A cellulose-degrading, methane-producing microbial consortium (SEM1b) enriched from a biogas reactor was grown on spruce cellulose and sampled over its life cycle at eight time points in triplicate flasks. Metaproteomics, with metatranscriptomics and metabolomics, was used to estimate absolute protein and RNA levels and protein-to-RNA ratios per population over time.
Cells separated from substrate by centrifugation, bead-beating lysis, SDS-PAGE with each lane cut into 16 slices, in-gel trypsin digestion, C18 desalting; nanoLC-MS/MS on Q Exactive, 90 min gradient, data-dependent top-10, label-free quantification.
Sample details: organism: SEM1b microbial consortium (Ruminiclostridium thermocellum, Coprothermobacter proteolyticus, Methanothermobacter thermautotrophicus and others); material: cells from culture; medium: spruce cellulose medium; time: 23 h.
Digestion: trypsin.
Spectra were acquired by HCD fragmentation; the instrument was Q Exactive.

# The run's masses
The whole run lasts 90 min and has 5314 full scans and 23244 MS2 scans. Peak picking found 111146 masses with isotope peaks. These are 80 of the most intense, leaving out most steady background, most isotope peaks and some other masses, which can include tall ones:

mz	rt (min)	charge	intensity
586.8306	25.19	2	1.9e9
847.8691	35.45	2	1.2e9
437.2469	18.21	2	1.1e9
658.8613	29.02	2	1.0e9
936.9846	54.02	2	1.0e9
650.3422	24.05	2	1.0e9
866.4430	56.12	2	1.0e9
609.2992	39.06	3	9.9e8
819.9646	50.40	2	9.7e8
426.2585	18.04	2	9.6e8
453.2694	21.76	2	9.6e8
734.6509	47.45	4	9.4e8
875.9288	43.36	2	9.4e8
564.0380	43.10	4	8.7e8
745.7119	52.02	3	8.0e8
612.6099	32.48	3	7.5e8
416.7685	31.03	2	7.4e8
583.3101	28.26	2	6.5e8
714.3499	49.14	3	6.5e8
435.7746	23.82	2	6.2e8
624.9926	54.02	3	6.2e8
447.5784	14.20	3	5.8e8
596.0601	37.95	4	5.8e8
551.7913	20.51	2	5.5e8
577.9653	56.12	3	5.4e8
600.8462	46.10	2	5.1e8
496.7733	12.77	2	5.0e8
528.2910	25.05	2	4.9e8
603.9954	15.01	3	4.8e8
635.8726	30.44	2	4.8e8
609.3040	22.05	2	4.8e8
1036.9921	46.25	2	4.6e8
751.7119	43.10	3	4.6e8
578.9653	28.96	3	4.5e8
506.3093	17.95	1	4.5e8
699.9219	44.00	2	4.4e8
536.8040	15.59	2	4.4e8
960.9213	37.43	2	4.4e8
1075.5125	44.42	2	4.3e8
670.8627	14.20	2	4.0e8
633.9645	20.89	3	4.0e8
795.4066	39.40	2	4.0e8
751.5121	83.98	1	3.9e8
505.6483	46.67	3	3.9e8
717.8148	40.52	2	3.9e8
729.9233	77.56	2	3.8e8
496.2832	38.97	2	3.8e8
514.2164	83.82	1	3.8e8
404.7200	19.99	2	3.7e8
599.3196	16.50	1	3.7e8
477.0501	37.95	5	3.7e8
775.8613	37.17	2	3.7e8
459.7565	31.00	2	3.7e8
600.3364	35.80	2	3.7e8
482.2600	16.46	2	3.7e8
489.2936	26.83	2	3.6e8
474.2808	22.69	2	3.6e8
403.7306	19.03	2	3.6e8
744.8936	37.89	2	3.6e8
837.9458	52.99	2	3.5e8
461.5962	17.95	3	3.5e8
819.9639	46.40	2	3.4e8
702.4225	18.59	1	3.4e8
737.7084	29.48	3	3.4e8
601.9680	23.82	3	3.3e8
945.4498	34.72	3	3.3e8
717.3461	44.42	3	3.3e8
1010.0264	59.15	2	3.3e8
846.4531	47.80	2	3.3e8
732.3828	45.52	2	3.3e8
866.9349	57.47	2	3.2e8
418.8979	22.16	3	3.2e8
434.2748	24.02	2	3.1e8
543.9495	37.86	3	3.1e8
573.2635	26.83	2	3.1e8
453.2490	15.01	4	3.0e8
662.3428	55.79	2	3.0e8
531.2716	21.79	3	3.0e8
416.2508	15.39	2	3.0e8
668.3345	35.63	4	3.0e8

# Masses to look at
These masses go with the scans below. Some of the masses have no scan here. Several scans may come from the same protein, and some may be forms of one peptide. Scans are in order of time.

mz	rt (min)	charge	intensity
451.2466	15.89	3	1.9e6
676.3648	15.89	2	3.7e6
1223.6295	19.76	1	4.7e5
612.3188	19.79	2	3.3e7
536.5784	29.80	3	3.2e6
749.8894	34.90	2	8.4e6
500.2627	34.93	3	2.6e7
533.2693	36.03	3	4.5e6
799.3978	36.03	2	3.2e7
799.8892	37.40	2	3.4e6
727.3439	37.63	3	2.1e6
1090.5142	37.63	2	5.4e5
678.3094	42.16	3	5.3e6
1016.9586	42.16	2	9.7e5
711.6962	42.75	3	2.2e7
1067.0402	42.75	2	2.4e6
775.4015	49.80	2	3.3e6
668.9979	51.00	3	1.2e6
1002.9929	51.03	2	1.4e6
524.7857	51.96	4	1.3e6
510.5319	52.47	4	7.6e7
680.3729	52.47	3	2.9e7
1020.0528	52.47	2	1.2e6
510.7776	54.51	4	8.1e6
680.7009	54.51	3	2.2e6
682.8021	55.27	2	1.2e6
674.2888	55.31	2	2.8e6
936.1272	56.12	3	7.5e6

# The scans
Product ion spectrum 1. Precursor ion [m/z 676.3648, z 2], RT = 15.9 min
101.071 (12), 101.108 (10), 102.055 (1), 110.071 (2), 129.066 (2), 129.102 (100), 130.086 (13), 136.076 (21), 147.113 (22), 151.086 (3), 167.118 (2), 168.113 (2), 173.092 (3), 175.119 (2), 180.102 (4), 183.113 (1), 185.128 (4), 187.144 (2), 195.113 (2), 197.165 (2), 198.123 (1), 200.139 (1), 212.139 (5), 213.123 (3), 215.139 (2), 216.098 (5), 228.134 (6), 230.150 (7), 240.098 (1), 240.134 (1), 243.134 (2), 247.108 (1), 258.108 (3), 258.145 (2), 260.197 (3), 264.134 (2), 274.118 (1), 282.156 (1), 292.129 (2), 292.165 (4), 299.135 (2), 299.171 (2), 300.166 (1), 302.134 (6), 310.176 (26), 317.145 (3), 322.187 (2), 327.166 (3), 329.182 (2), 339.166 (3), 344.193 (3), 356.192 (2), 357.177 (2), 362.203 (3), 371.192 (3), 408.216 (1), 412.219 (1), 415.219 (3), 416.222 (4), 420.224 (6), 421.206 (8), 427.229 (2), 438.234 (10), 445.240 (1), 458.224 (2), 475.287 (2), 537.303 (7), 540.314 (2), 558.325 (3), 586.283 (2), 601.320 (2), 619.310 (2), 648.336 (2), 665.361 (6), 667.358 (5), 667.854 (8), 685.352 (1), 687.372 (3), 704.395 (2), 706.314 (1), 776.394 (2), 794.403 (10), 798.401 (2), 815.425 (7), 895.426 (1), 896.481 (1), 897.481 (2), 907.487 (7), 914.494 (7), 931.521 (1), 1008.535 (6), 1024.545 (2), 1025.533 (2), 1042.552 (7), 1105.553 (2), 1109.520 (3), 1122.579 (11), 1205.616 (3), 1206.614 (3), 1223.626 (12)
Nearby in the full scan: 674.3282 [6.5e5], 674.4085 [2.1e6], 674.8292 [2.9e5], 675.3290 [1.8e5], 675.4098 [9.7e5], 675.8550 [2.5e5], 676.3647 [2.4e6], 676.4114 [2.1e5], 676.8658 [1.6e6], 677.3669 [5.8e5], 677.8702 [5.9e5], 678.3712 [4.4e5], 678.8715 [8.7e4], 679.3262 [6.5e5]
Peak labels:
101.07 immonium Q
101.11 a1
102.06 immonium E
129.10 y1-H2O
130.09 y1-NH3
136.08 immonium Y
147.11 y1
187.14 int(TL-CO)
200.14 int(QV-CO)
212.14 b2-H2O
213.12 b2-NH3
215.14 int(TL)
216.10 int(TN)
228.13 int(QV)
230.15 b2
240.10 int(EQ-H2O)
243.13 int(LE)
258.11 int(EQ)
264.13 int(QY-CO)
292.13 int(QY)
292.17 y2-H2O
299.14 int(TNT-H2O)
310.18 y2
317.15 int(TNT)
327.17 b3-NH3
329.18 int(NTL)
339.17 int(EQV-H2O)
344.19 b3
356.19 int(QVQ)
357.18 int(EQV)
371.19 int(LEQ)
408.22 b7 2+
420.22 y3-H2O
421.21 y3-NH3
427.23 b4-H2O
438.23 y3
445.24 b4
458.22 int(NTLE)
537.30 y4
540.31 b5-H2O
558.33 b5
648.34 y5-NH3
665.36 y5
667.36 p-H2O 2+
667.85 p-NH3 2+
687.37 b6
776.39 y6-H2O
794.40 y6
798.40 b7-NH3
815.43 b7
896.48 b8-H2O
907.49 y7
914.49 b8
1008.54 y8
1024.55 b9-H2O
1025.53 b9-NH3
1042.55 b9
1105.55 y9-NH3
1122.58 y9
1205.62 b10
1206.61 b10 M+1
1223.63 y10
Suggested sequence: KTNTLEQVQYK (confidence 99%)

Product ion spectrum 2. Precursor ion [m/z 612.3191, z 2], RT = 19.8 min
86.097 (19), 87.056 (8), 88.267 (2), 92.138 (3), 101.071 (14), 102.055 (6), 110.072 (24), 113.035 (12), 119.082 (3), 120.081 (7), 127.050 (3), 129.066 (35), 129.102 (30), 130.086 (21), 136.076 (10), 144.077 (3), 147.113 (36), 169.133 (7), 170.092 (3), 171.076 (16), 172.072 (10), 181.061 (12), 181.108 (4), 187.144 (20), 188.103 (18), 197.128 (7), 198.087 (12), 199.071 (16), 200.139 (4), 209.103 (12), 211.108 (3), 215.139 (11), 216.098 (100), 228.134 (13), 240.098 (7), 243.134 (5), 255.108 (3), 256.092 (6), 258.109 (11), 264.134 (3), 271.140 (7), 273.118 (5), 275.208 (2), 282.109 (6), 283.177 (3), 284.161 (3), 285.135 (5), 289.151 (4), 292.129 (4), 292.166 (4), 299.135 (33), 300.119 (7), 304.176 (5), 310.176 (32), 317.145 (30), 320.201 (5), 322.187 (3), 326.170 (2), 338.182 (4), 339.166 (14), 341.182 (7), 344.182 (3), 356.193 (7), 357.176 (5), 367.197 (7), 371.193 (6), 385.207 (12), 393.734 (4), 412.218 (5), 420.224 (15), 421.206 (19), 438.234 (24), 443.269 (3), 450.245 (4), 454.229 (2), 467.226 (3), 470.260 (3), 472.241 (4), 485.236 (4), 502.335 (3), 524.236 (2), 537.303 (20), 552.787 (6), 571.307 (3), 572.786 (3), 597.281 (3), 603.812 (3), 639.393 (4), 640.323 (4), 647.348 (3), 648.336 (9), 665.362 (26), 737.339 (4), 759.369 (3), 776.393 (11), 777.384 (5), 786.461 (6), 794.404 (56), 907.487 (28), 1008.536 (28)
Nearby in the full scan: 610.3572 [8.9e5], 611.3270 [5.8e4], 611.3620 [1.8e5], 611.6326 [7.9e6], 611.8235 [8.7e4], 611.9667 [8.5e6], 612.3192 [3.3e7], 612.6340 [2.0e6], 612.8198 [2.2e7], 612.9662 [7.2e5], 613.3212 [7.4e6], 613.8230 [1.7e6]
Compared with scan 1, this peptide measures about 128.09 Da lighter. Recurring here: scan 1's y1, y2, y3, y4, y5, y6, y7 and y8. Moved by the same mass: that scan's b3 to 216.10 (b2 here), b4 to 317.15 (b3 here).
Peak labels:
86.10 immonium L/I
87.06 immonium N
101.07 immonium Q
102.06 immonium E
129.10 y1-H2O
130.09 y1-NH3
136.08 immonium Y
147.11 y1
187.14 int(TL-CO)
188.10 a2
197.13 int(TL-H2O)
198.09 b2-H2O
199.07 b2-NH3
200.14 int(QV-CO)
215.14 int(TL)
216.10 b2
228.13 int(QV)
240.10 int(EQ-H2O)
243.13 int(LE)
258.11 int(EQ)
264.13 int(QY-CO)
289.15 a3
292.13 int(QY)
292.17 y2-H2O
299.14 b3-H2O
300.12 b3-NH3
310.18 y2
317.15 b3
326.17 int(TLE-H2O)
339.17 int(EQV-H2O)
344.18 int(TLE)
356.19 int(QVQ)
357.18 int(EQV)
371.19 int(LEQ)
412.22 b4-H2O
420.22 y3-H2O
421.21 y3-NH3
438.23 y3
470.26 int(LEQV)
472.24 int(TLEQ)
485.24 int(EQVQ)
537.30 y4
552.79 y9-H2O 2+
648.34 y5-NH3
665.36 y5
776.39 y6-H2O
777.38 y6-NH3
794.40 y6
907.49 y7
1008.54 y8
Suggested sequence: TNTLEQVQYK (confidence 99%)

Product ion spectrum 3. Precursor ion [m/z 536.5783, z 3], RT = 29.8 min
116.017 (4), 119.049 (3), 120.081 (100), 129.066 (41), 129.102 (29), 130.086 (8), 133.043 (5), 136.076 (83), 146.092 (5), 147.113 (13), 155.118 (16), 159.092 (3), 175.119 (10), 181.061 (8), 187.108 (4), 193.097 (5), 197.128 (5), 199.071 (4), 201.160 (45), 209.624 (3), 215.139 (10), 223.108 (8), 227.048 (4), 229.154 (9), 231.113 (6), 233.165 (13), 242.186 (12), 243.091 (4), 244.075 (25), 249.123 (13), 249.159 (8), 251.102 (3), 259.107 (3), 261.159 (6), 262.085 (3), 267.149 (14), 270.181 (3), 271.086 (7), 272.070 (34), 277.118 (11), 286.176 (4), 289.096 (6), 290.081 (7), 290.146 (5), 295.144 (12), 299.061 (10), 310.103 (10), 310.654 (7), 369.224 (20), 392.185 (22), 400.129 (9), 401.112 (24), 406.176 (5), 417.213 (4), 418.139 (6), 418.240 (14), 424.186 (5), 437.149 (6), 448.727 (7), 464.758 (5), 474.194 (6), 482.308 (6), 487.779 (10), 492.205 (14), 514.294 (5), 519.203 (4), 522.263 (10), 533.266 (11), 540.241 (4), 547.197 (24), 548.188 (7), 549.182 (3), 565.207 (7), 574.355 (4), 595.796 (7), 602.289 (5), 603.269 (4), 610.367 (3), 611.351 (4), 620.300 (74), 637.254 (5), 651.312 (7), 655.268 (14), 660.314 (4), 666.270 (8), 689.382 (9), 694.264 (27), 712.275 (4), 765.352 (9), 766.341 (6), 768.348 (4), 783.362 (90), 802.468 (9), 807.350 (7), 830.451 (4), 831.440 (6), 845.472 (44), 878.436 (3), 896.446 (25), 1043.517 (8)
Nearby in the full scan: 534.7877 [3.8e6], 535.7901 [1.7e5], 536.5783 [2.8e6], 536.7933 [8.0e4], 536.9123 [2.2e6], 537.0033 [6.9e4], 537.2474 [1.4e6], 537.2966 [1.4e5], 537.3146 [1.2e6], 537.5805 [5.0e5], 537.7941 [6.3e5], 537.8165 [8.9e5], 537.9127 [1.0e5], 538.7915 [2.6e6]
Peak labels:
120.08 immonium F
129.10 y1-H2O
130.09 y1-NH3
133.04 immonium C(cam)
136.08 immonium Y
147.11 y1
209.62 y3 2+
223.11 int(YS-CO)
233.17 int(FL-CO)
249.12 int(EF-CO)
251.10 int(YS)
259.11 int(EF-H2O)
261.16 int(FL)
262.09 int(C[+57.0215]E-CO)
267.15 int(FF-CO)
271.09 b2-H2O
272.07 b2-NH3
277.12 int(EF)
289.10 b2
290.08 int(C[+57.0215]E)
295.14 int(FF)
310.65 y5 2+
392.19 y6 2+
400.13 b3-H2O
401.11 b3-NH3
406.18 int(EFF-H2O)
418.14 b3
418.24 y3
424.19 int(EFF)
437.15 int(C[+57.0215]EF)
448.73 y7 2+
474.19 int(SDRD)
522.26 y8 2+
533.27 y4
547.20 b4-H2O
565.21 b4
595.80 y9 2+
602.29 y5-H2O
603.27 y5-NH3
620.30 y5
651.31 y10-H2O 2+
660.31 y10 2+
694.26 b5-H2O
712.28 b5
765.35 y6-H2O
766.34 y6-NH3
783.36 y6
807.35 b6-H2O
878.44 y7-H2O
896.45 y7
1043.52 y8
Suggested sequence: QC[+57.0215]EFFLYSDRDK (confidence 99%)

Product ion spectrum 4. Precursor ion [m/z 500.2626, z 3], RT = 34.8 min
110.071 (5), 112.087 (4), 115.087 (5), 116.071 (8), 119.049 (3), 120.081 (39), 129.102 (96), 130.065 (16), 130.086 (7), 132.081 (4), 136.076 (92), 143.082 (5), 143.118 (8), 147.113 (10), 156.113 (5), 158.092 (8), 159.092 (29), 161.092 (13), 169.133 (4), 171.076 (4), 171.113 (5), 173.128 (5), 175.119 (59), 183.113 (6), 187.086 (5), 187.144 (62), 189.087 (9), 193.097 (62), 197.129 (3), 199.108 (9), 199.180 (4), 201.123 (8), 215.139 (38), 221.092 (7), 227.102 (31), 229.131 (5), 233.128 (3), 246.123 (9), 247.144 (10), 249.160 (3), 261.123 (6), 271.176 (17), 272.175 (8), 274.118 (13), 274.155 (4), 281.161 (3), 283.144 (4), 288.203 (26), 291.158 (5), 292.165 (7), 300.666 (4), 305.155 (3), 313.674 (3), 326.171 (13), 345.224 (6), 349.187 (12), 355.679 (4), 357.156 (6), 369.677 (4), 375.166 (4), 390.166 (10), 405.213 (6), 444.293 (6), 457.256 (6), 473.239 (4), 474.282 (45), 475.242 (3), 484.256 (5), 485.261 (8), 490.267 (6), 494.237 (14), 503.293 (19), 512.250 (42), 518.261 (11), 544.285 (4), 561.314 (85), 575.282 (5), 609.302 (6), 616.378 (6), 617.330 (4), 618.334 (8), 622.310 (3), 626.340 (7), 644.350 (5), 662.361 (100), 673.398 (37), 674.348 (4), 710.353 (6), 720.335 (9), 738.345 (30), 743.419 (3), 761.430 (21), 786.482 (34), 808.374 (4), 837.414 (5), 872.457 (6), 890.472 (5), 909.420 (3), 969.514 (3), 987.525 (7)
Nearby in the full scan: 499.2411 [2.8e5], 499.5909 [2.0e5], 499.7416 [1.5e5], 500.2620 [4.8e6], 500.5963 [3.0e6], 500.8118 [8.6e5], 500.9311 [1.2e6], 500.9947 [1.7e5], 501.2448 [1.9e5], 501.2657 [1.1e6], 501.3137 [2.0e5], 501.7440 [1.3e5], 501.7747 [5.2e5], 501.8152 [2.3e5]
Peak labels:
112.09 immonium R-NH3
136.08 immonium Y
158.09 y1-NH3
159.09 immonium W
161.09 int(TS-CO)
171.08 int(TS-H2O)
173.13 int(VT-CO)
175.12 y1
183.11 int(VT-H2O)
189.09 int(TS)
193.10 a2
199.11 int(PE-CO)
201.12 int(VT)
221.09 b2
227.10 int(PE)
229.13 y3-NH3 2+
233.13 int(YP-CO)
246.12 int(SW-CO)
261.12 int(YP)
271.18 y2-NH3
274.12 int(SW)
281.16 y4 2+
288.20 y2
292.17 int(YK)
305.16 b5 2+
326.17 int(PEV)
349.19 b3
357.16 int(TSW-H2O)
369.68 b6 2+
375.17 int(TSW)
390.17 int(YPE)
457.26 y3-NH3
474.28 y3
484.26 a4
485.26 y8-H2O 2+
494.24 b4-H2O
512.25 b4
518.26 int(KYPE)
544.29 y4-NH3
561.31 y4
609.30 b5
644.35 y5-H2O
662.36 y5
710.35 a6
720.34 b6-H2O
738.35 b6
743.42 y6-H2O
761.43 y6
837.41 b7
872.46 y7-H2O
890.47 y7
969.51 y8-H2O
987.53 y8
Suggested sequence: GYKYPEVTSWIR (confidence 99%)

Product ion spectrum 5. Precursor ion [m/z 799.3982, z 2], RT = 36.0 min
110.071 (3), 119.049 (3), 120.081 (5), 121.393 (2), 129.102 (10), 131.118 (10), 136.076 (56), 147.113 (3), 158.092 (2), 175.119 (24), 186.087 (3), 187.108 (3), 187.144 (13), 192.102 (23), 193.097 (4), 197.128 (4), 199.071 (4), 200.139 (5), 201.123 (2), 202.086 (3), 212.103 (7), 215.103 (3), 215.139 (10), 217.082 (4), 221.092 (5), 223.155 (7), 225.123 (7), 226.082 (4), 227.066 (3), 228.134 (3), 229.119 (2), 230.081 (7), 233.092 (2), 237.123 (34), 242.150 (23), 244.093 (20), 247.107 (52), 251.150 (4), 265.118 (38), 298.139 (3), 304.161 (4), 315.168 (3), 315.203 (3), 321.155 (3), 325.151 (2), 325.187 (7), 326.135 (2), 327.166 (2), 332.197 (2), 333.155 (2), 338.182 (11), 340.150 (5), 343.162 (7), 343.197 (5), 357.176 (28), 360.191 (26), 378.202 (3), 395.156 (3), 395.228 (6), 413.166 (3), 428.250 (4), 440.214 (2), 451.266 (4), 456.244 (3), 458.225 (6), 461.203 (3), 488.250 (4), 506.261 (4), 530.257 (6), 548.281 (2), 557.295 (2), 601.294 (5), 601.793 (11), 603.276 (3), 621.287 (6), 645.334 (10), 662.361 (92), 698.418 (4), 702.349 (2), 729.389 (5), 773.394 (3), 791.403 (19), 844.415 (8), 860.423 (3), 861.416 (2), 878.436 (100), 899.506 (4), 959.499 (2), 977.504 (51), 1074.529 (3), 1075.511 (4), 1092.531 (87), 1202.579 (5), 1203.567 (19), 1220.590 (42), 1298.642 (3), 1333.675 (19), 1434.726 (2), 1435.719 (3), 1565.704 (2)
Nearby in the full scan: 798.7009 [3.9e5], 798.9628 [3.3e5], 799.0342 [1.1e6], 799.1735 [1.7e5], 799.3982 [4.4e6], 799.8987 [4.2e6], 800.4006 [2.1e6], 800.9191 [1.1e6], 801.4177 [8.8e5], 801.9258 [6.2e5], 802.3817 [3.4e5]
Peak labels:
136.08 immonium Y
158.09 y1-NH3
175.12 y1
187.11 int(VS)
187.14 int(TL-CO)
197.13 int(TL-H2O)
199.07 int(SE-H2O)
200.14 int(NL-CO)
212.10 int(PN)
215.10 int(DV)
215.14 int(TL)
217.08 int(SE)
228.13 int(NL)
237.12 a2
242.15 int(LQ)
244.09 int(QD)
247.11 b2-H2O
265.12 b2
321.16 y2-NH3
325.19 int(PNL)
338.18 y2
343.16 int(QDV)
343.20 int(TLQ)
357.18 int(LQD)
360.19 b3-H2O
378.20 b3
451.27 y3
456.24 int(LQDV)
458.23 int(TLQD)
488.25 b4-H2O
506.26 b4
548.28 y4-NH3
601.79 y10-H2O 2+
603.28 b5-H2O
621.29 b5
645.33 y5-NH3
662.36 y5
702.35 b6-H2O
773.39 y6-H2O
791.40 y6
860.42 y7-H2O
861.42 y7-NH3
878.44 y7
959.50 y8-H2O
977.50 y8
1074.53 y9-H2O
1075.51 y9-NH3
1092.53 y9
1202.58 y10-H2O
1203.57 y10-NH3
1220.59 y10
1333.68 y11
1434.73 y12
1435.72 y12 M+1
Suggested sequence: YTLQDVSEPNLYR (confidence 99%)

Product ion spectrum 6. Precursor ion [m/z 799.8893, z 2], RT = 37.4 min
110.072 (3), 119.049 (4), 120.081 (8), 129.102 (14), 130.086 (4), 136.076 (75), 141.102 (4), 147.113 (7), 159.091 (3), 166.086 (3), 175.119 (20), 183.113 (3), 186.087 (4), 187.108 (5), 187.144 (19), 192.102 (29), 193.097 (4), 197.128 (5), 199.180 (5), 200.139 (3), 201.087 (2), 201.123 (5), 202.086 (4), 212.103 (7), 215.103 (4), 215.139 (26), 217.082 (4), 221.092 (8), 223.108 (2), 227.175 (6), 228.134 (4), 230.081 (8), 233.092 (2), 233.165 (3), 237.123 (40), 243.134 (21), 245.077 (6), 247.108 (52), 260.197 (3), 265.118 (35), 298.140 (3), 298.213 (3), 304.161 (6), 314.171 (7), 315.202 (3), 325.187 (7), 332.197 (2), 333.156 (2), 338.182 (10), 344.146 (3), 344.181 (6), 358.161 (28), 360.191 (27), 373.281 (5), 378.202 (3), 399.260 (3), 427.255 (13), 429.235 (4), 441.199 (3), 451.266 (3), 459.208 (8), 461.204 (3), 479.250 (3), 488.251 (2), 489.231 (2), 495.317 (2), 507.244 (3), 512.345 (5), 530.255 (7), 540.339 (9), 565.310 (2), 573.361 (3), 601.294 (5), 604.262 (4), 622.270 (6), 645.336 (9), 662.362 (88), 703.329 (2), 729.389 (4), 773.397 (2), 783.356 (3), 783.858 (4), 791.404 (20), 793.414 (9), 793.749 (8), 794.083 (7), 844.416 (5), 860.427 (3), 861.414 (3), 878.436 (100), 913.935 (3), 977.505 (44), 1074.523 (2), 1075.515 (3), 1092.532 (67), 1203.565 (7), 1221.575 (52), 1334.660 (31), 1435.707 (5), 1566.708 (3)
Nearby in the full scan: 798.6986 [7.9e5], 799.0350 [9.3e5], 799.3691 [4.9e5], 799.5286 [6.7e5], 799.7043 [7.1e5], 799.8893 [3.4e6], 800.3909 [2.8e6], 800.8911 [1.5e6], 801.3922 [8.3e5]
Against scan 5, the neutral mass is about 0.98 Da heavier. Recurring here: that scan's y1, y2, y3, y5, y6, y7, y8 and y9. Shifted by that mass: scan 5's b4 to 507.24, b5 to 622.27, y10 to 1221.58, y11 to 1334.66, y12 to 1435.71.
Peak labels:
136.08 immonium Y
175.12 y1
187.11 int(VS)
187.14 int(TL-CO)
197.13 int(TL-H2O)
200.14 int(NL-CO)
212.10 int(PN)
215.10 int(DV)
215.14 int(TL)
217.08 int(SE)
228.13 int(NL)
237.12 a2
243.13 int(LQ[+0.9840])
245.08 int(Q[+0.9840]D)
247.11 b2-H2O
265.12 b2
325.19 int(PNL)
338.18 y2
344.15 int(Q[+0.9840]DV)
344.18 int(TLQ[+0.9840])
358.16 int(LQ[+0.9840]D)
360.19 b3-H2O
378.20 b3
451.27 y3
459.21 int(TLQ[+0.9840]D)
479.25 a4
488.25 int(PNLY)
489.23 b4-H2O
507.24 b4
565.31 y4
604.26 b5-H2O
622.27 b5
645.34 y5-NH3
662.36 y5
703.33 b6-H2O
773.40 y6-H2O
791.40 y6
860.43 y7-H2O
861.41 y7-NH3
878.44 y7
977.51 y8
1074.52 y9-H2O
1075.52 y9-NH3
1092.53 y9
1203.57 y10-H2O
1221.58 y10
1334.66 y11
1435.71 y12
Suggested sequence: YTLQ[+0.9840]DVSEPNLYR (confidence 99%)

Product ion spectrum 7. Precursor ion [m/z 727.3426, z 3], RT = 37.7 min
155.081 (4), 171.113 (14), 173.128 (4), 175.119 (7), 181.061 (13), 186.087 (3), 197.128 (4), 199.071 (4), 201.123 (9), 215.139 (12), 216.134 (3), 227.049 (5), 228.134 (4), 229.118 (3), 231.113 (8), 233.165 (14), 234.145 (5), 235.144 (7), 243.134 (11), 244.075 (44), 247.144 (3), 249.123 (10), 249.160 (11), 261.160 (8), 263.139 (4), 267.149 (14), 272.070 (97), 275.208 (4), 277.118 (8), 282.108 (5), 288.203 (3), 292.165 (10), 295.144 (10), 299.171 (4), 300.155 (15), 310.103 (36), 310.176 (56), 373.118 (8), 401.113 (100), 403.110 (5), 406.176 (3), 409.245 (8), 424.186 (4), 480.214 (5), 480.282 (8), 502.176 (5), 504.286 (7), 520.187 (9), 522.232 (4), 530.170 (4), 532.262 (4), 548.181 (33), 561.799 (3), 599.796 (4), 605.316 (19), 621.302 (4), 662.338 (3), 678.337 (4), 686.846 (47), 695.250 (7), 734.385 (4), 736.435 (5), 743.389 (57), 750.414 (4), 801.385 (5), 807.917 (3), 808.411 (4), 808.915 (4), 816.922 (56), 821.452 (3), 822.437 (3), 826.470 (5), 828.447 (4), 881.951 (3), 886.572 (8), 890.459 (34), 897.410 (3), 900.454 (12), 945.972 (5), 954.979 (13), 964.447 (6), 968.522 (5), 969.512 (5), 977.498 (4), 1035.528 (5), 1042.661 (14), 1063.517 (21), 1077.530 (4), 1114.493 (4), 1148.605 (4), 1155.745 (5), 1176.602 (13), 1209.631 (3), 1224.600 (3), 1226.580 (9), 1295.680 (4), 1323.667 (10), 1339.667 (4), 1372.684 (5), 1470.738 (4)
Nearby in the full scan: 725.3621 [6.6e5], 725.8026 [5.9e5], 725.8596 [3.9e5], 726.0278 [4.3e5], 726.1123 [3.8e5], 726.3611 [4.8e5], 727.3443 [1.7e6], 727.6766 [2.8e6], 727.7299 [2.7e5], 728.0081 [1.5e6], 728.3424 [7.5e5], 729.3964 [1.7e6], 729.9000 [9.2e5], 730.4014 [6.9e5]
Peak labels:
171.11 int(AV)
233.17 int(FL-CO)
235.14 int(VY-CO)
244.08 a2
249.12 int(EF-CO)
261.16 int(FL)
263.14 int(VY)
267.15 int(FF-CO)
272.07 b2
277.12 int(EF)
292.17 y2-H2O
295.14 int(FF)
299.17 int(QAV)
310.18 y2
373.12 a3
401.11 b3
406.18 int(EFF-H2O)
409.25 y3
424.19 int(EFF)
480.28 y4
504.29 y8 2+
520.19 a4
522.23 int(YSDR)
530.17 b4-H2O
548.18 b4
561.80 y9 2+
605.32 y10 2+
678.34 y11-NH3 2+
686.85 y11 2+
695.25 b5
734.39 y12-H2O 2+
736.44 y6
743.39 y12 2+
807.92 y13-H2O 2+
808.41 y13-NH3 2+
808.92 y13-NH3 2+ M+1
816.92 y13 2+
881.95 y14-NH3 2+
890.46 y14 2+
945.97 y15-H2O 2+
954.98 y15 2+
1209.63 y10
1372.68 y11
Suggested sequence: [-17.0265]-QC[+57.0215]EFFLYSDRDKQAVYK (confidence 99%)

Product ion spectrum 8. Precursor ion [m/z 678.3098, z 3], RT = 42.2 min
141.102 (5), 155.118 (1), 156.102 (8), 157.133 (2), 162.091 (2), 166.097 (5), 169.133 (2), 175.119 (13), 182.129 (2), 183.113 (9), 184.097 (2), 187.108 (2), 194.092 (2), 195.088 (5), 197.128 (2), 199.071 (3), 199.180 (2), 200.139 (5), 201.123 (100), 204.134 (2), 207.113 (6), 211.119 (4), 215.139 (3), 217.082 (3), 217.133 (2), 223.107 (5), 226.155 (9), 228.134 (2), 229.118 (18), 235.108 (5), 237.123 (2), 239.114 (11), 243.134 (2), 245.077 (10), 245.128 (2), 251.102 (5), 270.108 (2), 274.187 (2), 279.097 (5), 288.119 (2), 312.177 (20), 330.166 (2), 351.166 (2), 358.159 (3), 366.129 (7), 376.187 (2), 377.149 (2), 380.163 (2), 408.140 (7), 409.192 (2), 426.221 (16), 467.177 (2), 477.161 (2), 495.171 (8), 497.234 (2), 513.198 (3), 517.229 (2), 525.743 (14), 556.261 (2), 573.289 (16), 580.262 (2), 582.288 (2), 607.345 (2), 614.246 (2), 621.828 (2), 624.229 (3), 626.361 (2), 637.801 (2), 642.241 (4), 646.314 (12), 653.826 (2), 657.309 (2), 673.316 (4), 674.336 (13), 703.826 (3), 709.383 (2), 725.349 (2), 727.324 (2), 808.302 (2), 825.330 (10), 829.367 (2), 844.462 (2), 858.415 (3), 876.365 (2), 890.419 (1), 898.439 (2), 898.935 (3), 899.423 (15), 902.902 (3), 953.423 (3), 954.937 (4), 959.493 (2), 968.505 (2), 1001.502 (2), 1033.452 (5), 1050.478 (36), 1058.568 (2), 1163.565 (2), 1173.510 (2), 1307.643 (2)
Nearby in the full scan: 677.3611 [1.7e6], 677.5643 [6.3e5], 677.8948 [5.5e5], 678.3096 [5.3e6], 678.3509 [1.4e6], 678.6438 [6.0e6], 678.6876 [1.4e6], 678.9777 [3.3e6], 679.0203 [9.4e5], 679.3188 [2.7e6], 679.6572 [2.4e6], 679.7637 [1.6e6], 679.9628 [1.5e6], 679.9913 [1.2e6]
Peak labels:
175.12 y1
201.12 a2
207.11 int(FS-CO)
215.14 int(EI-CO)
217.08 int(DE-CO)
223.11 int(SY-CO)
226.16 int(PK)
229.12 b2
235.11 int(FS)
243.13 int(EI)
245.08 int(DE)
251.10 int(SY)
279.10 int(YD)
312.18 y2
358.16 int(DEI)
366.13 int(SYD)
376.19 b3
377.15 int(PKC[+47.9847])
408.14 int(YDE)
409.19 y3-NH3
426.22 y3
495.17 int(SYDE)
513.20 int(FSYD)
517.23 y8-NH3 2+
525.74 y8 2+
556.26 y4-NH3
573.29 y4
582.29 y9 2+
637.80 y10-H2O 2+
657.31 y5-NH3
674.34 y5
808.30 y6-NH3
825.33 y6
829.37 y13 2+
902.90 y14 2+
953.42 y7
1033.45 y8-NH3
1050.48 y8
1163.57 y9
Suggested sequence: DIFSYDEIPKC[+47.9847]TFNHR (confidence 90%)

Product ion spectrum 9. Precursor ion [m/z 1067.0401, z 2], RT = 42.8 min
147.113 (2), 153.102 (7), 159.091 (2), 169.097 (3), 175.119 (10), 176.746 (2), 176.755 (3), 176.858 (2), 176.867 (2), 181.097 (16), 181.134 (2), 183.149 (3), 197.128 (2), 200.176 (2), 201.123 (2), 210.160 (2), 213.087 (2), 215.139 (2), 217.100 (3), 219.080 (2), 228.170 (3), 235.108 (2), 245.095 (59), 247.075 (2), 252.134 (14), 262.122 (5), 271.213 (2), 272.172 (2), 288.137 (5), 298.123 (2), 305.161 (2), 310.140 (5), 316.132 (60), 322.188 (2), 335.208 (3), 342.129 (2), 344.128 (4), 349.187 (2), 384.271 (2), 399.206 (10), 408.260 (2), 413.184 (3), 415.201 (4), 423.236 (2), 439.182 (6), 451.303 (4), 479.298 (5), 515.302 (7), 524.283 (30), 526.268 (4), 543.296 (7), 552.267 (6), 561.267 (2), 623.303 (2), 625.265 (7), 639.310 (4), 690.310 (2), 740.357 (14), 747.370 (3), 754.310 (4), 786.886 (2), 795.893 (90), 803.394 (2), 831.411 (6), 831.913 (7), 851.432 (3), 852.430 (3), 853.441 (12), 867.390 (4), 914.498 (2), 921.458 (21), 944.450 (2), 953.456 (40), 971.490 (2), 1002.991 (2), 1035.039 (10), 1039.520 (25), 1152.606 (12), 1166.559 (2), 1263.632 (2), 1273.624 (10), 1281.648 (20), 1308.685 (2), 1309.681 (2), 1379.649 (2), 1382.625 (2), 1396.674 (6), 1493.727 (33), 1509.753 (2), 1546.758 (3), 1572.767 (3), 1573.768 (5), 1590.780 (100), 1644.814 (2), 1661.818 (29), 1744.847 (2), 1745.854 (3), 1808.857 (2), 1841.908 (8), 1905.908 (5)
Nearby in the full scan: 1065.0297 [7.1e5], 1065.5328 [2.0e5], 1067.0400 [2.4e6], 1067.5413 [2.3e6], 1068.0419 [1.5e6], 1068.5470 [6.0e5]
Peak labels:
159.09 immonium W
169.10 int(AP)
175.12 y1
197.13 int(VP)
200.18 a2
210.16 b2-H2O
213.09 int(PD)
215.14 int(IT)
217.10 int(PM[+15.9949]-CO)
219.08 int(M[+15.9949]A)
228.17 b2
245.10 int(PM[+15.9949])
305.16 y2-NH3
310.14 int(PPD)
316.13 int(PM[+15.9949]A)
322.19 y2
342.13 int(PDE)
408.26 b4-CH4SO
413.18 int(PM[+15.9949]AP)
415.20 int(VPM[+15.9949]A)
423.24 y3
439.18 int(PPDE)
479.30 b5-CH4SO
515.30 a5
524.28 y4
526.27 b5-NH3
543.30 b5
552.27 int(PPDEI)
625.27 int(PM[+15.9949]APPD)
639.31 y5
740.36 y6
747.37 y12 2+
786.89 y13-H2O 2+
795.89 y13 2+
831.41 y14 2+
831.91 y14 2+ M+1
852.43 b8
853.44 y7
921.46 y16-CH4SO 2+
944.45 y16-H2O 2+
953.46 y16 2+
1002.99 y17 2+
1035.04 p-CH4SO 2+
1039.52 y8
1152.61 y9
1281.65 y10
1379.65 y11-NH3
1396.67 y11
1493.73 y12
1572.77 y13-H2O
1573.77 y13-H2O M+1
1590.78 y13
1661.82 y14
1744.85 y15-CH4SO
1745.85 y15-CH4SO M+1
1808.86 y15
1841.91 y16-CH4SO
1905.91 y16
Suggested sequence: KVPM[+15.9949]APPDEIWITDTTFR (confidence 99%)

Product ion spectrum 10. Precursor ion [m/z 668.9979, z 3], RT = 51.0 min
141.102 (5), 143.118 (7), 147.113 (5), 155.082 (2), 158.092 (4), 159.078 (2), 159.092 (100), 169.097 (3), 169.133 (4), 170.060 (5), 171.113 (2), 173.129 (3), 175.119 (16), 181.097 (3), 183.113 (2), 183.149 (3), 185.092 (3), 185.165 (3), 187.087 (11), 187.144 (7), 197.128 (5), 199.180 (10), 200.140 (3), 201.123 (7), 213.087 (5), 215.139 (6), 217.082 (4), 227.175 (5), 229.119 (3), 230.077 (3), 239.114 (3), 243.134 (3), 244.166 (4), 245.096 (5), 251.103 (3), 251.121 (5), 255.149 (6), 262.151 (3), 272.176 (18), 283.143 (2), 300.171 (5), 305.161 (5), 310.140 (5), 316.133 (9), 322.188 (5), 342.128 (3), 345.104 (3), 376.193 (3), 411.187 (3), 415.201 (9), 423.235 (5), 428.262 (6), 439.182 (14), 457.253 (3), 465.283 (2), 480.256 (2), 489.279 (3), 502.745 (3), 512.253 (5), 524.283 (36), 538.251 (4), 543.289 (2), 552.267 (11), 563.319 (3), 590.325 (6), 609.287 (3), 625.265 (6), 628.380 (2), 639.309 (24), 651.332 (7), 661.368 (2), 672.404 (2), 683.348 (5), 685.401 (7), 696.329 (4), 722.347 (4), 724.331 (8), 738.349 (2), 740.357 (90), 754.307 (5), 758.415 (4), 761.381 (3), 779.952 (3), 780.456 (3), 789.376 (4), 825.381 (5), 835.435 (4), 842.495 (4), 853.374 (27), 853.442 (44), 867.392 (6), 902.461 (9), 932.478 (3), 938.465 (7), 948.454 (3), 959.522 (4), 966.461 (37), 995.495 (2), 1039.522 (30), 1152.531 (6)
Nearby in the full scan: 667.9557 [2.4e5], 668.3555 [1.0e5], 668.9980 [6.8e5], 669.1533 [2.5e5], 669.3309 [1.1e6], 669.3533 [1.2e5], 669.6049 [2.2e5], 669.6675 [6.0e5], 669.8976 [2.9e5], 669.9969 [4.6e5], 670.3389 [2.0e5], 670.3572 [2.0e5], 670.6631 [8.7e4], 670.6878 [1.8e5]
Relative to scan 9, the neutral mass is about 128.09 Da lighter. The peaks in common include that scan's y1, y2, y3, y4, y5, y6, y7 and y8. Moved by the same mass: that scan's b5 to 415.20 (b4 here), b8 to 724.33 (b7 here).
Peak labels:
141.10 int(AP-CO)
158.09 y1-NH3
159.09 immonium W
169.10 int(AP)
169.13 a2
175.12 y1
185.09 int(PD-CO)
187.14 int(IT-CO)
197.13 b2
213.09 int(PD)
215.14 int(IT)
217.08 int(TD)
243.13 int(EI)
245.10 int(PM[+15.9949])
272.18 int(IW-CO)
300.17 int(IW)
305.16 y2-NH3
310.14 int(PPD)
316.13 int(PM[+15.9949]A)
322.19 y2
342.13 int(PDE)
415.20 b4
423.24 y3
439.18 int(PPDE)
512.25 b5
524.28 y4
552.27 int(PPDEI)
625.27 int(PM[+15.9949]APPD)
639.31 y5
722.35 y6-H2O
724.33 b7
738.35 int(PPDEIW)
740.36 y6
789.38 b8-CH4SO
825.38 a8
835.44 y7-H2O
853.37 b8
853.44 y7
902.46 b9-CH4SO
938.47 a9
948.45 b9-H2O
966.46 b9
1039.52 y8
1152.53 b10
Suggested sequence: VPM[+15.9949]APPDEIWITDTTFR (confidence 99%)

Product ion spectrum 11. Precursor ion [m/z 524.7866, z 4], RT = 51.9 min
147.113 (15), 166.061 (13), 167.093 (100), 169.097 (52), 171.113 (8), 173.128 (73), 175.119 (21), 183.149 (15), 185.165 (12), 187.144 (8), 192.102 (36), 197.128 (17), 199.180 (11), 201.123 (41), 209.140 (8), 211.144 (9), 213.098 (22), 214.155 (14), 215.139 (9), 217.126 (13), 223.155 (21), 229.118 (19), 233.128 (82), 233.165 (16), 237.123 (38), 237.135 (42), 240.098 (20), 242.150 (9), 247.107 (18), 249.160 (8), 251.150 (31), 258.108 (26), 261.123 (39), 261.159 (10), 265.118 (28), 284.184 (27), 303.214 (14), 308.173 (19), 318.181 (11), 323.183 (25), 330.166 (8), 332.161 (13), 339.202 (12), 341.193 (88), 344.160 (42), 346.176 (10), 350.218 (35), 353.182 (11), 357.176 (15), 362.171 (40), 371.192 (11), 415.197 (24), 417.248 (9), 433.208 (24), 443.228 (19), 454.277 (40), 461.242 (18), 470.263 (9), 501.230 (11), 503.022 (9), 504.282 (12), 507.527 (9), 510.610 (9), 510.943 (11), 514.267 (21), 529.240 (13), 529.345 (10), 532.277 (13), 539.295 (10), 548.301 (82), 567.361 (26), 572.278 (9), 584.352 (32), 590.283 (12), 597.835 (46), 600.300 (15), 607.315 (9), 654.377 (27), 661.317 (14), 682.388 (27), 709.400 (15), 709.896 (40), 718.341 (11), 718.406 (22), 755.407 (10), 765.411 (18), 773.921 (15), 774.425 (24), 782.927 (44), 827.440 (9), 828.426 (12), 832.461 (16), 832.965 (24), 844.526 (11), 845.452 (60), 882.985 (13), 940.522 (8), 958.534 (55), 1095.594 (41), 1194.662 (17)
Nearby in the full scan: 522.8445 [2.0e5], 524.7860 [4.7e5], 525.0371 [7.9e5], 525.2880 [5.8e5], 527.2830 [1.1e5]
Peak labels:
147.11 y1
169.10 b2
173.13 int(TV-CO)
201.12 int(TV)
209.14 int(VH-CO)
214.16 int(QI-CO)
223.16 int(HL-CO)
229.12 int(VE)
233.13 int(PY-CO)
237.12 int(YT-CO)
237.14 int(VH)
240.10 int(EQ-H2O)
242.15 int(QI)
247.11 int(YT-H2O)
251.15 int(HL)
258.11 int(EQ)
261.12 int(PY)
265.12 int(YT)
284.18 y4 2+
308.17 int(LH[+57.0215])
323.18 y2-H2O
330.17 int(TVE)
332.16 b3
341.19 y2
344.16 int(PYT-H2O)
350.22 int(IVH)
353.18 int(EQI-H2O)
357.18 int(VEQ)
362.17 int(PYT)
371.19 int(EQI)
415.20 b4-H2O
433.21 b4
454.28 y3
461.24 int(PYTV)
470.26 int(VEQI)
504.28 a5
514.27 b5-H2O
529.24 int(HLYD)
532.28 b5
539.30 y8-H2O 2+
548.30 y8 2+
567.36 y4
590.28 int(PYTVE)
597.84 y9 2+
654.38 y10 2+
661.32 b6
682.39 y5
709.40 y11-H2O 2+
709.90 y11-NH3 2+
718.34 int(PYTVEQ)
718.41 y11 2+
773.92 y12-H2O 2+
774.43 y12-H2O 2+ M+1
782.93 y12 2+
827.44 y6-H2O
828.43 y6-NH3
832.46 y13 2+
832.97 y13 2+ M+1
845.45 y6
882.99 y14 2+
940.52 y7-H2O
958.53 y7
1095.59 y8
1194.66 y9
Suggested sequence: APYTVEQIVHLYDLLH[+57.0215]K (confidence 90%)

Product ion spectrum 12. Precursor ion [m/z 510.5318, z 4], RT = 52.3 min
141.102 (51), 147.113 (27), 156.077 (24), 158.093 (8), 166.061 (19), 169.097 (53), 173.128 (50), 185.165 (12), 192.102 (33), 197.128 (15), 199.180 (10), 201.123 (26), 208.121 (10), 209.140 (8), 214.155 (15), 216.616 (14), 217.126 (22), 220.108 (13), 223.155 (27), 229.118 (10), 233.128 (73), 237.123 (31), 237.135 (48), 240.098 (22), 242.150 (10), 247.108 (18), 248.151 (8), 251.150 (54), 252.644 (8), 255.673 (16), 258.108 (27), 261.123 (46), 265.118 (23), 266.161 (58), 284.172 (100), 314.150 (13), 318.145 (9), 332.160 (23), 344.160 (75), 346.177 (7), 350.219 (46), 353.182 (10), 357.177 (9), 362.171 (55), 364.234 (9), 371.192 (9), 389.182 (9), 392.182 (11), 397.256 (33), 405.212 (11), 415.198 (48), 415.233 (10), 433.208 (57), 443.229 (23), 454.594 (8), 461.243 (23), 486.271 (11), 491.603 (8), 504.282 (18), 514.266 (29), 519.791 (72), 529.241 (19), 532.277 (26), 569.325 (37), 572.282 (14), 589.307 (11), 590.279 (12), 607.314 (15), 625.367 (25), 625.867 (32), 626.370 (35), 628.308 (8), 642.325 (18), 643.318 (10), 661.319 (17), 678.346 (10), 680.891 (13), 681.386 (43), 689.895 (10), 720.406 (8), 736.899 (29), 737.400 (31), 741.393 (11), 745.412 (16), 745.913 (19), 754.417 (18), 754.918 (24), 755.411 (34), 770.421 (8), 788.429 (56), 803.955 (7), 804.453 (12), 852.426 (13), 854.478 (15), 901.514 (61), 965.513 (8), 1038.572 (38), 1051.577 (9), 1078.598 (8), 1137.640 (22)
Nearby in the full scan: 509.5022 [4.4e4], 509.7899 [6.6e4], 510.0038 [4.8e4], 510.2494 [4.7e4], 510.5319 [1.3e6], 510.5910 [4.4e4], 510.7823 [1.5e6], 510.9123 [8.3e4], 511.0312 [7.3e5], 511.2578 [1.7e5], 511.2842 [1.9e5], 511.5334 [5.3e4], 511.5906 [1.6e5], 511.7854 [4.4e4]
Compared with scan 11, this peptide measures about 57.02 Da lighter. Shared peaks include scan 11's b2, b3, b4, b5, b6 and y1. Shifted by that mass, divided by the ion's charge: scan 11's y2 to 284.17, y3 to 397.26, y4 2+ to 255.67, y5 to 625.37, y6 to 788.43.
Peak labels:
141.10 a2
147.11 y1
169.10 b2
173.13 int(TV-CO)
201.12 int(TV)
209.14 int(VH-CO)
214.16 int(QI-CO)
223.16 int(HL-CO)
229.12 int(VE)
233.13 int(PY-CO)
237.12 int(YT-CO)
237.14 int(VH)
240.10 int(EQ-H2O)
242.15 int(QI)
247.11 int(YT-H2O)
251.15 int(HL)
255.67 y4 2+
258.11 int(EQ)
261.12 int(PY)
265.12 int(YT)
266.16 y2-H2O
284.17 y2
314.15 b3-H2O
332.16 b3
344.16 int(PYT-H2O)
350.22 int(IVH)
353.18 int(EQI-H2O)
357.18 int(VEQ)
362.17 int(PYT)
364.23 int(LLH)
371.19 int(EQI)
392.18 int(LYD)
397.26 y3
405.21 a4
415.20 b4-H2O
433.21 b4
461.24 int(PYTV)
504.28 a5
514.27 b5-H2O
519.79 y8 2+
529.24 int(HLYD)
532.28 b5
569.33 y9 2+
590.28 int(PYTVE)
625.37 y5
625.87 y10 2+
626.37 y10 2+ M+1
661.32 b6
680.89 y11-H2O 2+
681.39 y11-NH3 2+
689.90 y11 2+
745.41 y12-H2O 2+
745.91 y12-H2O 2+ M+1
754.42 y12 2+
754.92 y12 2+ M+1
770.42 y6-H2O
788.43 y6
803.96 y13 2+
804.45 y13 2+ M+1
854.48 y14 2+
901.51 y7
1038.57 y8
1137.64 y9
Suggested sequence: APYTVEQIVHLYDLLHK (confidence 99%)

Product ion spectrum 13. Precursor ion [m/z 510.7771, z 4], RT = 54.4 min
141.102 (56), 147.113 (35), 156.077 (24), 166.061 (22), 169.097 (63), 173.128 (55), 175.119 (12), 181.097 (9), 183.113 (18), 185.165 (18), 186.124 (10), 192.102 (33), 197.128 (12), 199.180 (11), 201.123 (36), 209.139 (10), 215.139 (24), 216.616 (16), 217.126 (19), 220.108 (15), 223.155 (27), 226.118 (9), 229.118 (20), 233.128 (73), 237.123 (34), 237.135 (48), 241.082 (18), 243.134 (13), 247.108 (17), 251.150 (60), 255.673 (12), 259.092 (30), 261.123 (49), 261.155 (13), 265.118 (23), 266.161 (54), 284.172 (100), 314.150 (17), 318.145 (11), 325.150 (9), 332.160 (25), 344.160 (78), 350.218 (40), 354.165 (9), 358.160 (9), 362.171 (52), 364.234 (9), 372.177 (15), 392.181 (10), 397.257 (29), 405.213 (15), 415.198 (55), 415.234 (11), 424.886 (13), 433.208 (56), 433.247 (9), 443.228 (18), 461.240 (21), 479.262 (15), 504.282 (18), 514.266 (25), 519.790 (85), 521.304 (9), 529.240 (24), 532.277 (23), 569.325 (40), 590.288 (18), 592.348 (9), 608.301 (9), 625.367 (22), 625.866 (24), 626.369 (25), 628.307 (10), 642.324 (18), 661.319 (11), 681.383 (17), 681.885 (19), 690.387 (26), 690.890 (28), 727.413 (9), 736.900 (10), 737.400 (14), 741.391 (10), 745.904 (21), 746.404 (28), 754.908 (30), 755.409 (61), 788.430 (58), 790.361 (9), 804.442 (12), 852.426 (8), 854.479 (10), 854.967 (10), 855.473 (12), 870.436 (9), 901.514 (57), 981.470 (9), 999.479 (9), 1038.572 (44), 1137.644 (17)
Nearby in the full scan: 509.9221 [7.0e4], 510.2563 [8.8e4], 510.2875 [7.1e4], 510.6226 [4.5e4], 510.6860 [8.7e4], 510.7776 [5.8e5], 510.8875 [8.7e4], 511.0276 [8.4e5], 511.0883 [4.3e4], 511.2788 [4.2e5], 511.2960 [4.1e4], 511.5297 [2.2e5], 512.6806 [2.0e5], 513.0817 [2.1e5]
Against scan 12, this peptide measures about 0.98 Da heavier. The peaks in common include scan 12's y5, y6, y7, y8, y8 2+, y9, y9 2+ and y10 2+. Moved by the same mass, divided by the ion's charge: that scan's y11 2+ to 690.39, y12 2+ to 754.91, y13 2+ to 804.44, y14 2+ to 854.97.
Peak labels:
141.10 a2
147.11 y1
169.10 b2
173.13 int(TV-CO)
183.11 int(TV-H2O)
201.12 int(TV)
209.14 int(VH-CO)
215.14 int(Q[+0.9840]I-CO)
223.16 int(HL-CO)
229.12 int(VE)
233.13 int(PY-CO)
237.12 int(YT-CO)
237.14 int(VH)
241.08 int(EQ[+0.9840]-H2O)
243.13 int(Q[+0.9840]I)
247.11 int(YT-H2O)
251.15 int(HL)
255.67 y4 2+
259.09 int(EQ[+0.9840])
261.12 int(PY)
265.12 int(YT)
266.16 y2-H2O
284.17 y2
314.15 b3-H2O
332.16 b3
344.16 int(PYT-H2O)
350.22 int(IVH)
354.17 int(EQ[+0.9840]I-H2O)
358.16 int(VEQ[+0.9840])
362.17 int(PYT)
364.23 int(LLH)
372.18 int(EQ[+0.9840]I)
392.18 int(LYD)
397.26 y3
405.21 a4
415.20 b4-H2O
433.21 b4
461.24 int(PYTV)
479.26 int(Q[+0.9840]IVH)
504.28 a5
514.27 b5-H2O
519.79 y8 2+
529.24 int(HLYD)
532.28 b5
569.33 y9 2+
625.37 y5
625.87 y10 2+
626.37 y10 2+ M+1
661.32 b6
681.38 y11-H2O 2+
681.89 y11-H2O 2+ M+1
690.39 y11 2+
690.89 y11 2+ M+1
745.90 y12-H2O 2+
746.40 y12-H2O 2+ M+1
754.91 y12 2+
788.43 y6
790.36 b7
804.44 y13 2+
854.97 y14 2+
855.47 y14 2+ M+1
901.51 y7
1038.57 y8
1137.64 y9
Suggested sequence: APYTVEQ[+0.9840]IVHLYDLLHK (confidence 99%)

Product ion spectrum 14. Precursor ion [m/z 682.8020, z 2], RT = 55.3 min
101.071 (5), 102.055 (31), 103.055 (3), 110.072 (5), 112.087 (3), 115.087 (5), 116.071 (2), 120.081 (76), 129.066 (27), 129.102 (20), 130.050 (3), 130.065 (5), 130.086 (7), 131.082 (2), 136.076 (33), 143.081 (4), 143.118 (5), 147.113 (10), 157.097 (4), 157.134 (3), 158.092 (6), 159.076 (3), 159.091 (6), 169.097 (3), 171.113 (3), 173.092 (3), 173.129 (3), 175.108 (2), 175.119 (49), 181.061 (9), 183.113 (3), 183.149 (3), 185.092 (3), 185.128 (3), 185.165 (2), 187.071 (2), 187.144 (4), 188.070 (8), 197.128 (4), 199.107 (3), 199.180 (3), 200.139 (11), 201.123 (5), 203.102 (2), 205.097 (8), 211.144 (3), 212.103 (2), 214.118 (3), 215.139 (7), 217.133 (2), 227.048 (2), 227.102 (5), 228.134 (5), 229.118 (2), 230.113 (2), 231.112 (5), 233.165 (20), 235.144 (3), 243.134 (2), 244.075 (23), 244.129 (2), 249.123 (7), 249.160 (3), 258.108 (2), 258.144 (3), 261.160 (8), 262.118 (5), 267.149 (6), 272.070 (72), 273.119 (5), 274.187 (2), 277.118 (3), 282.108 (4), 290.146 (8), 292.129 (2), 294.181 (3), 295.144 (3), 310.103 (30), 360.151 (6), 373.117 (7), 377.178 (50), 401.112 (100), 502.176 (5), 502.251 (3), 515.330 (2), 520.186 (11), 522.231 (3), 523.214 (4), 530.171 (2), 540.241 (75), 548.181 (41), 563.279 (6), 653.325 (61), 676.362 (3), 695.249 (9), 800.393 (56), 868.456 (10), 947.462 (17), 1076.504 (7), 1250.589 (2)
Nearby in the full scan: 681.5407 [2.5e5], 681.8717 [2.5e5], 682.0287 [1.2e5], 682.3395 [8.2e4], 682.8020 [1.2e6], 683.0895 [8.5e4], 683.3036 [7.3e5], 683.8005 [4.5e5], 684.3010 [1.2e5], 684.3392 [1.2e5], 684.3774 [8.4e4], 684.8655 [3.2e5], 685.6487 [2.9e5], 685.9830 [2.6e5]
Compared with scan 3, the neutral mass is about 243.12 Da lighter. Moved by the same mass: that scan's y3 to 175.12 (y1 here), y4 to 290.15 (y2 here), y5 to 377.18 (y3 here), y6 to 540.24 (y4 here), y7 to 653.33 (y5 here).
Peak labels:
101.07 a1
102.06 immonium E
112.09 immonium R-NH3
120.08 immonium F
136.08 immonium Y
158.09 y1-NH3
175.12 y1
233.17 int(FL-CO)
249.12 int(EF-CO)
261.16 int(FL)
267.15 int(FF-CO)
272.07 b2-NH3
273.12 y2-NH3
277.12 int(EF)
290.15 y2
295.14 int(FF)
360.15 y3-NH3
377.18 y3
401.11 b3-NH3
522.23 y4-H2O
523.21 y4-NH3
540.24 y4
548.18 b4-NH3
653.33 y5
695.25 b5-NH3
800.39 y6
947.46 y7
1076.50 y8
Suggested sequence: QC[+57.0215]EFFLYSDR (confidence 99%)

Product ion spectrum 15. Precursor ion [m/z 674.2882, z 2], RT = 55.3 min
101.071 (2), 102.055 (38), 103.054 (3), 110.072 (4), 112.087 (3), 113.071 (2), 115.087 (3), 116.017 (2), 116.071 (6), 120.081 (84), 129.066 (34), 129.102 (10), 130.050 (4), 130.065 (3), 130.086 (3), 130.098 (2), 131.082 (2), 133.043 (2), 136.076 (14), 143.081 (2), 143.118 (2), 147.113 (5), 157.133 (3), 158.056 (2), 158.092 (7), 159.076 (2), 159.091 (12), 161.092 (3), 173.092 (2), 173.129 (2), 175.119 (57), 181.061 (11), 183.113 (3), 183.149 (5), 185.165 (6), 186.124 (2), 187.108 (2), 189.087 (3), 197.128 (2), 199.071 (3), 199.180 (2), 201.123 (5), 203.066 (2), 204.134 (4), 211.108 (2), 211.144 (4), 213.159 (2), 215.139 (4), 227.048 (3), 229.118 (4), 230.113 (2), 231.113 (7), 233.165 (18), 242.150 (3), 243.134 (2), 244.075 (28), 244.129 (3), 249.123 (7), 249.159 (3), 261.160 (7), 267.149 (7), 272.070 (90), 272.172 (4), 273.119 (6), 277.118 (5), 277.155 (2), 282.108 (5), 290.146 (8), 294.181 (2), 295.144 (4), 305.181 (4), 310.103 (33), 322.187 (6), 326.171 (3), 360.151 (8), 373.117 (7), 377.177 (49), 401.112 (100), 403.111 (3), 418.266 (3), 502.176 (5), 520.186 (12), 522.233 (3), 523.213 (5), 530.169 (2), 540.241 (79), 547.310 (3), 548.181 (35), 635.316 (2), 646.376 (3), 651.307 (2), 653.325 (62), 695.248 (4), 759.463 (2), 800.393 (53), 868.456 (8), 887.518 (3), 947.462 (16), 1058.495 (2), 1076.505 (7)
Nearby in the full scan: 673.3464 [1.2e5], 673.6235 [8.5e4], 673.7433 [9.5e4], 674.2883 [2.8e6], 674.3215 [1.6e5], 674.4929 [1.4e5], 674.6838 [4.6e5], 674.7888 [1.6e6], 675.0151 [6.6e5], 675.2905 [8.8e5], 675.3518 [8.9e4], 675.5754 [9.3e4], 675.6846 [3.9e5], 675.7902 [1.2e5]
Relative to scan 14, the neutral mass is about 17.03 Da lighter. The peaks in common include scan 14's y1, y2, y3, y4, y5, y6, y7 and y8.
Peak labels:
101.07 immonium Q
102.06 immonium E
112.09 immonium R-NH3
120.08 immonium F
133.04 immonium C(cam)
136.08 immonium Y
158.09 y1-NH3
175.12 y1
203.07 int(SD)
233.17 int(FL-CO)
244.08 a2
249.12 int(EF-CO)
249.16 int(LY-CO)
261.16 int(FL)
267.15 int(FF-CO)
272.07 b2
273.12 y2-NH3
277.12 int(EF)
277.16 int(LY)
290.15 y2
295.14 int(FF)
360.15 y3-NH3
373.12 a3
377.18 y3
401.11 b3
520.19 a4
522.23 y4-H2O
523.21 y4-NH3
530.17 b4-H2O
540.24 y4
548.18 b4
635.32 y5-H2O
653.33 y5
695.25 b5
800.39 y6
947.46 y7
1058.50 y8-H2O
1076.51 y8
Suggested sequence: [-17.0265]-QC[+57.0215]EFFLYSDR (confidence 99%)

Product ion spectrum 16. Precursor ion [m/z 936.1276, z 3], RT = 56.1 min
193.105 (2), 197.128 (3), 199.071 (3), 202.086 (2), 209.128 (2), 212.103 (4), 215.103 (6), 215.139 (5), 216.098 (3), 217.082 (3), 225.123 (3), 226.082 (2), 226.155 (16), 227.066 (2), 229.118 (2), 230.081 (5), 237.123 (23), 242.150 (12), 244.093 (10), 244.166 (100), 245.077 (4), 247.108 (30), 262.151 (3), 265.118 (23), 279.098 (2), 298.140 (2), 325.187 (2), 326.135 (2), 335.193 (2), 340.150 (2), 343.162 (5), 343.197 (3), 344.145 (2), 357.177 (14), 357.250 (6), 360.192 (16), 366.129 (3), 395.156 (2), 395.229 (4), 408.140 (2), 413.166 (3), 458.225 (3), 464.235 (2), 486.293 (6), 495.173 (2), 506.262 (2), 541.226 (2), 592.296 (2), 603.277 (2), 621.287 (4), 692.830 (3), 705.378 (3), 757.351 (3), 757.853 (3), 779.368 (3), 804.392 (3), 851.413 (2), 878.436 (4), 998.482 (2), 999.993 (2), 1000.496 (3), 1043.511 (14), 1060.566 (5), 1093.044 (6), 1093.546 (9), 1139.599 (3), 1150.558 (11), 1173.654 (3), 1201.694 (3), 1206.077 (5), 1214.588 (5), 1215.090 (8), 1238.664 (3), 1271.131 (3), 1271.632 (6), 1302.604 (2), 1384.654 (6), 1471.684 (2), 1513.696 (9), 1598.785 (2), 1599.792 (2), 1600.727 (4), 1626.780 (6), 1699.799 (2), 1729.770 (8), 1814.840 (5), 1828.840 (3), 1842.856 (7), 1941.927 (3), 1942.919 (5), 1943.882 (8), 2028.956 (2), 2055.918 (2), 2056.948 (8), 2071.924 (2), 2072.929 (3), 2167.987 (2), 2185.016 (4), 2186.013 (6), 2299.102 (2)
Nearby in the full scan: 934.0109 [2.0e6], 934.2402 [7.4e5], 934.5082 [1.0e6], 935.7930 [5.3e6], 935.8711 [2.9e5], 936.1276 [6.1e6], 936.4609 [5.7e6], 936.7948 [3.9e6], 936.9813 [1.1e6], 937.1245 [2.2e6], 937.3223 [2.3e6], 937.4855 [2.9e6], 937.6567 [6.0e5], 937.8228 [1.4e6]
Peak labels:
197.13 int(TL-H2O)
199.07 int(SE-H2O)
212.10 int(PN)
215.10 int(DV)
215.14 int(TL)
216.10 int(QD-CO)
217.08 int(SE)
226.16 y2-H2O
227.07 int(DE-H2O)
229.12 int(DI)
237.12 a2
242.15 int(LQ)
244.09 int(QD)
244.17 y2
245.08 int(DE)
247.11 b2-H2O
265.12 b2
279.10 int(YD)
325.19 int(PNL)
343.16 int(QDV)
343.20 int(TLQ)
357.18 int(LQD)
357.25 y3
360.19 b3-H2O
366.13 int(SYD)
408.14 int(YDE)
458.23 int(TLQD)
486.29 y4
495.17 int(SYDE)
506.26 b4
603.28 b5-H2O
621.29 b5
851.41 y7
878.44 y14-NH3 2+
998.48 y8
999.99 y16 2+
1000.50 y16 2+ M+1
1043.51 y17 2+
1093.04 y18 2+
1093.55 y18 2+ M+1
1150.56 y19 2+
1206.08 y20-NH3 2+
1214.59 y20 2+
1215.09 y20 2+ M+1
1271.13 y21 2+
1271.63 y21 2+ M+1
Suggested sequence: YTLQDVSEPNLYRDIFSYDEIPK via the M+1 peak (confidence 99%)

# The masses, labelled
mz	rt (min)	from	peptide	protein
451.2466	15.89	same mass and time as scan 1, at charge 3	KTNTLEQVQYK	Pyruvate carboxyltransferase (A3DK73)
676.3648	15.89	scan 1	KTNTLEQVQYK	Pyruvate carboxyltransferase (A3DK73)
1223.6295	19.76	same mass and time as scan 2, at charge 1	TNTLEQVQYK	Pyruvate carboxyltransferase (A3DK73)
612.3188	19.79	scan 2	TNTLEQVQYK	Pyruvate carboxyltransferase (A3DK73)
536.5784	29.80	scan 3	QC[+57.0215]EFFLYSDRDK	Pyruvate carboxyltransferase (A3DK73)
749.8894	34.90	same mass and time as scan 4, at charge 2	GYKYPEVTSWIR	Pyruvate carboxyltransferase (A3DK73)
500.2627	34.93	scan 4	GYKYPEVTSWIR	Pyruvate carboxyltransferase (A3DK73)
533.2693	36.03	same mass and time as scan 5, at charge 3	YTLQDVSEPNLYR	Pyruvate carboxyltransferase (A3DK73)
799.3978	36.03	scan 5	YTLQDVSEPNLYR	Pyruvate carboxyltransferase (A3DK73)
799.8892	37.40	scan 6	YTLQ[+0.9840]DVSEPNLYR	Pyruvate carboxyltransferase (A3DK73)
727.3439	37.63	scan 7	[-17.0265]-QC[+57.0215]EFFLYSDRDKQAVYK	Pyruvate carboxyltransferase (A3DK73)
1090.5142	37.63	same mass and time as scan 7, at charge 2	[-17.0265]-QC[+57.0215]EFFLYSDRDKQAVYK	Pyruvate carboxyltransferase (A3DK73)
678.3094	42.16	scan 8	DIFSYDEIPKC[+47.9847]TFNHR	Pyruvate carboxyltransferase (A3DK73)
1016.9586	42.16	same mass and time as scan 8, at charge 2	DIFSYDEIPKC[+47.9847]TFNHR	Pyruvate carboxyltransferase (A3DK73)
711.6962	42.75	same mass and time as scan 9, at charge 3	KVPM[+15.9949]APPDEIWITDTTFR	Pyruvate carboxyltransferase (A3DK73)
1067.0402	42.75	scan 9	KVPM[+15.9949]APPDEIWITDTTFR	Pyruvate carboxyltransferase (A3DK73)
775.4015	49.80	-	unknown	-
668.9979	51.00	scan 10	VPM[+15.9949]APPDEIWITDTTFR	Pyruvate carboxyltransferase (A3DK73)
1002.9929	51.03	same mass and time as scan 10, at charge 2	VPM[+15.9949]APPDEIWITDTTFR	Pyruvate carboxyltransferase (A3DK73)
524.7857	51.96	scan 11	APYTVEQIVHLYDLLH[+57.0215]K	Pyruvate carboxyltransferase (A3DK73)
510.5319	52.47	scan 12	APYTVEQIVHLYDLLHK	Pyruvate carboxyltransferase (A3DK73)
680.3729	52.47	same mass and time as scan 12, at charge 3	APYTVEQIVHLYDLLHK	Pyruvate carboxyltransferase (A3DK73)
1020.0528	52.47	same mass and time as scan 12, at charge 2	APYTVEQIVHLYDLLHK	Pyruvate carboxyltransferase (A3DK73)
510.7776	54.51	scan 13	APYTVEQ[+0.9840]IVHLYDLLHK	Pyruvate carboxyltransferase (A3DK73)
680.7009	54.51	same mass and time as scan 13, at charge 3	APYTVEQ[+0.9840]IVHLYDLLHK	Pyruvate carboxyltransferase (A3DK73)
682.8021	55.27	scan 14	QC[+57.0215]EFFLYSDR	Pyruvate carboxyltransferase (A3DK73)
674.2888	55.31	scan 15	[-17.0265]-QC[+57.0215]EFFLYSDR	Pyruvate carboxyltransferase (A3DK73)
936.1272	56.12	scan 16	YTLQDVSEPNLYRDIFSYDEIPK via the M+1 peak	Pyruvate carboxyltransferase (A3DK73)

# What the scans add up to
- Scans 1, 2, 3, 4, 5, 6, 7, 8, 9, 10, 11, 12, 13, 14, 15 and 16: 12 peptides of Pyruvate carboxyltransferase (Cthe_3157, A3DK73, Acetivibrio thermocellus). These scans cover residues 7-64, 71-87, 97-113 and 118-129 of its 459 residues.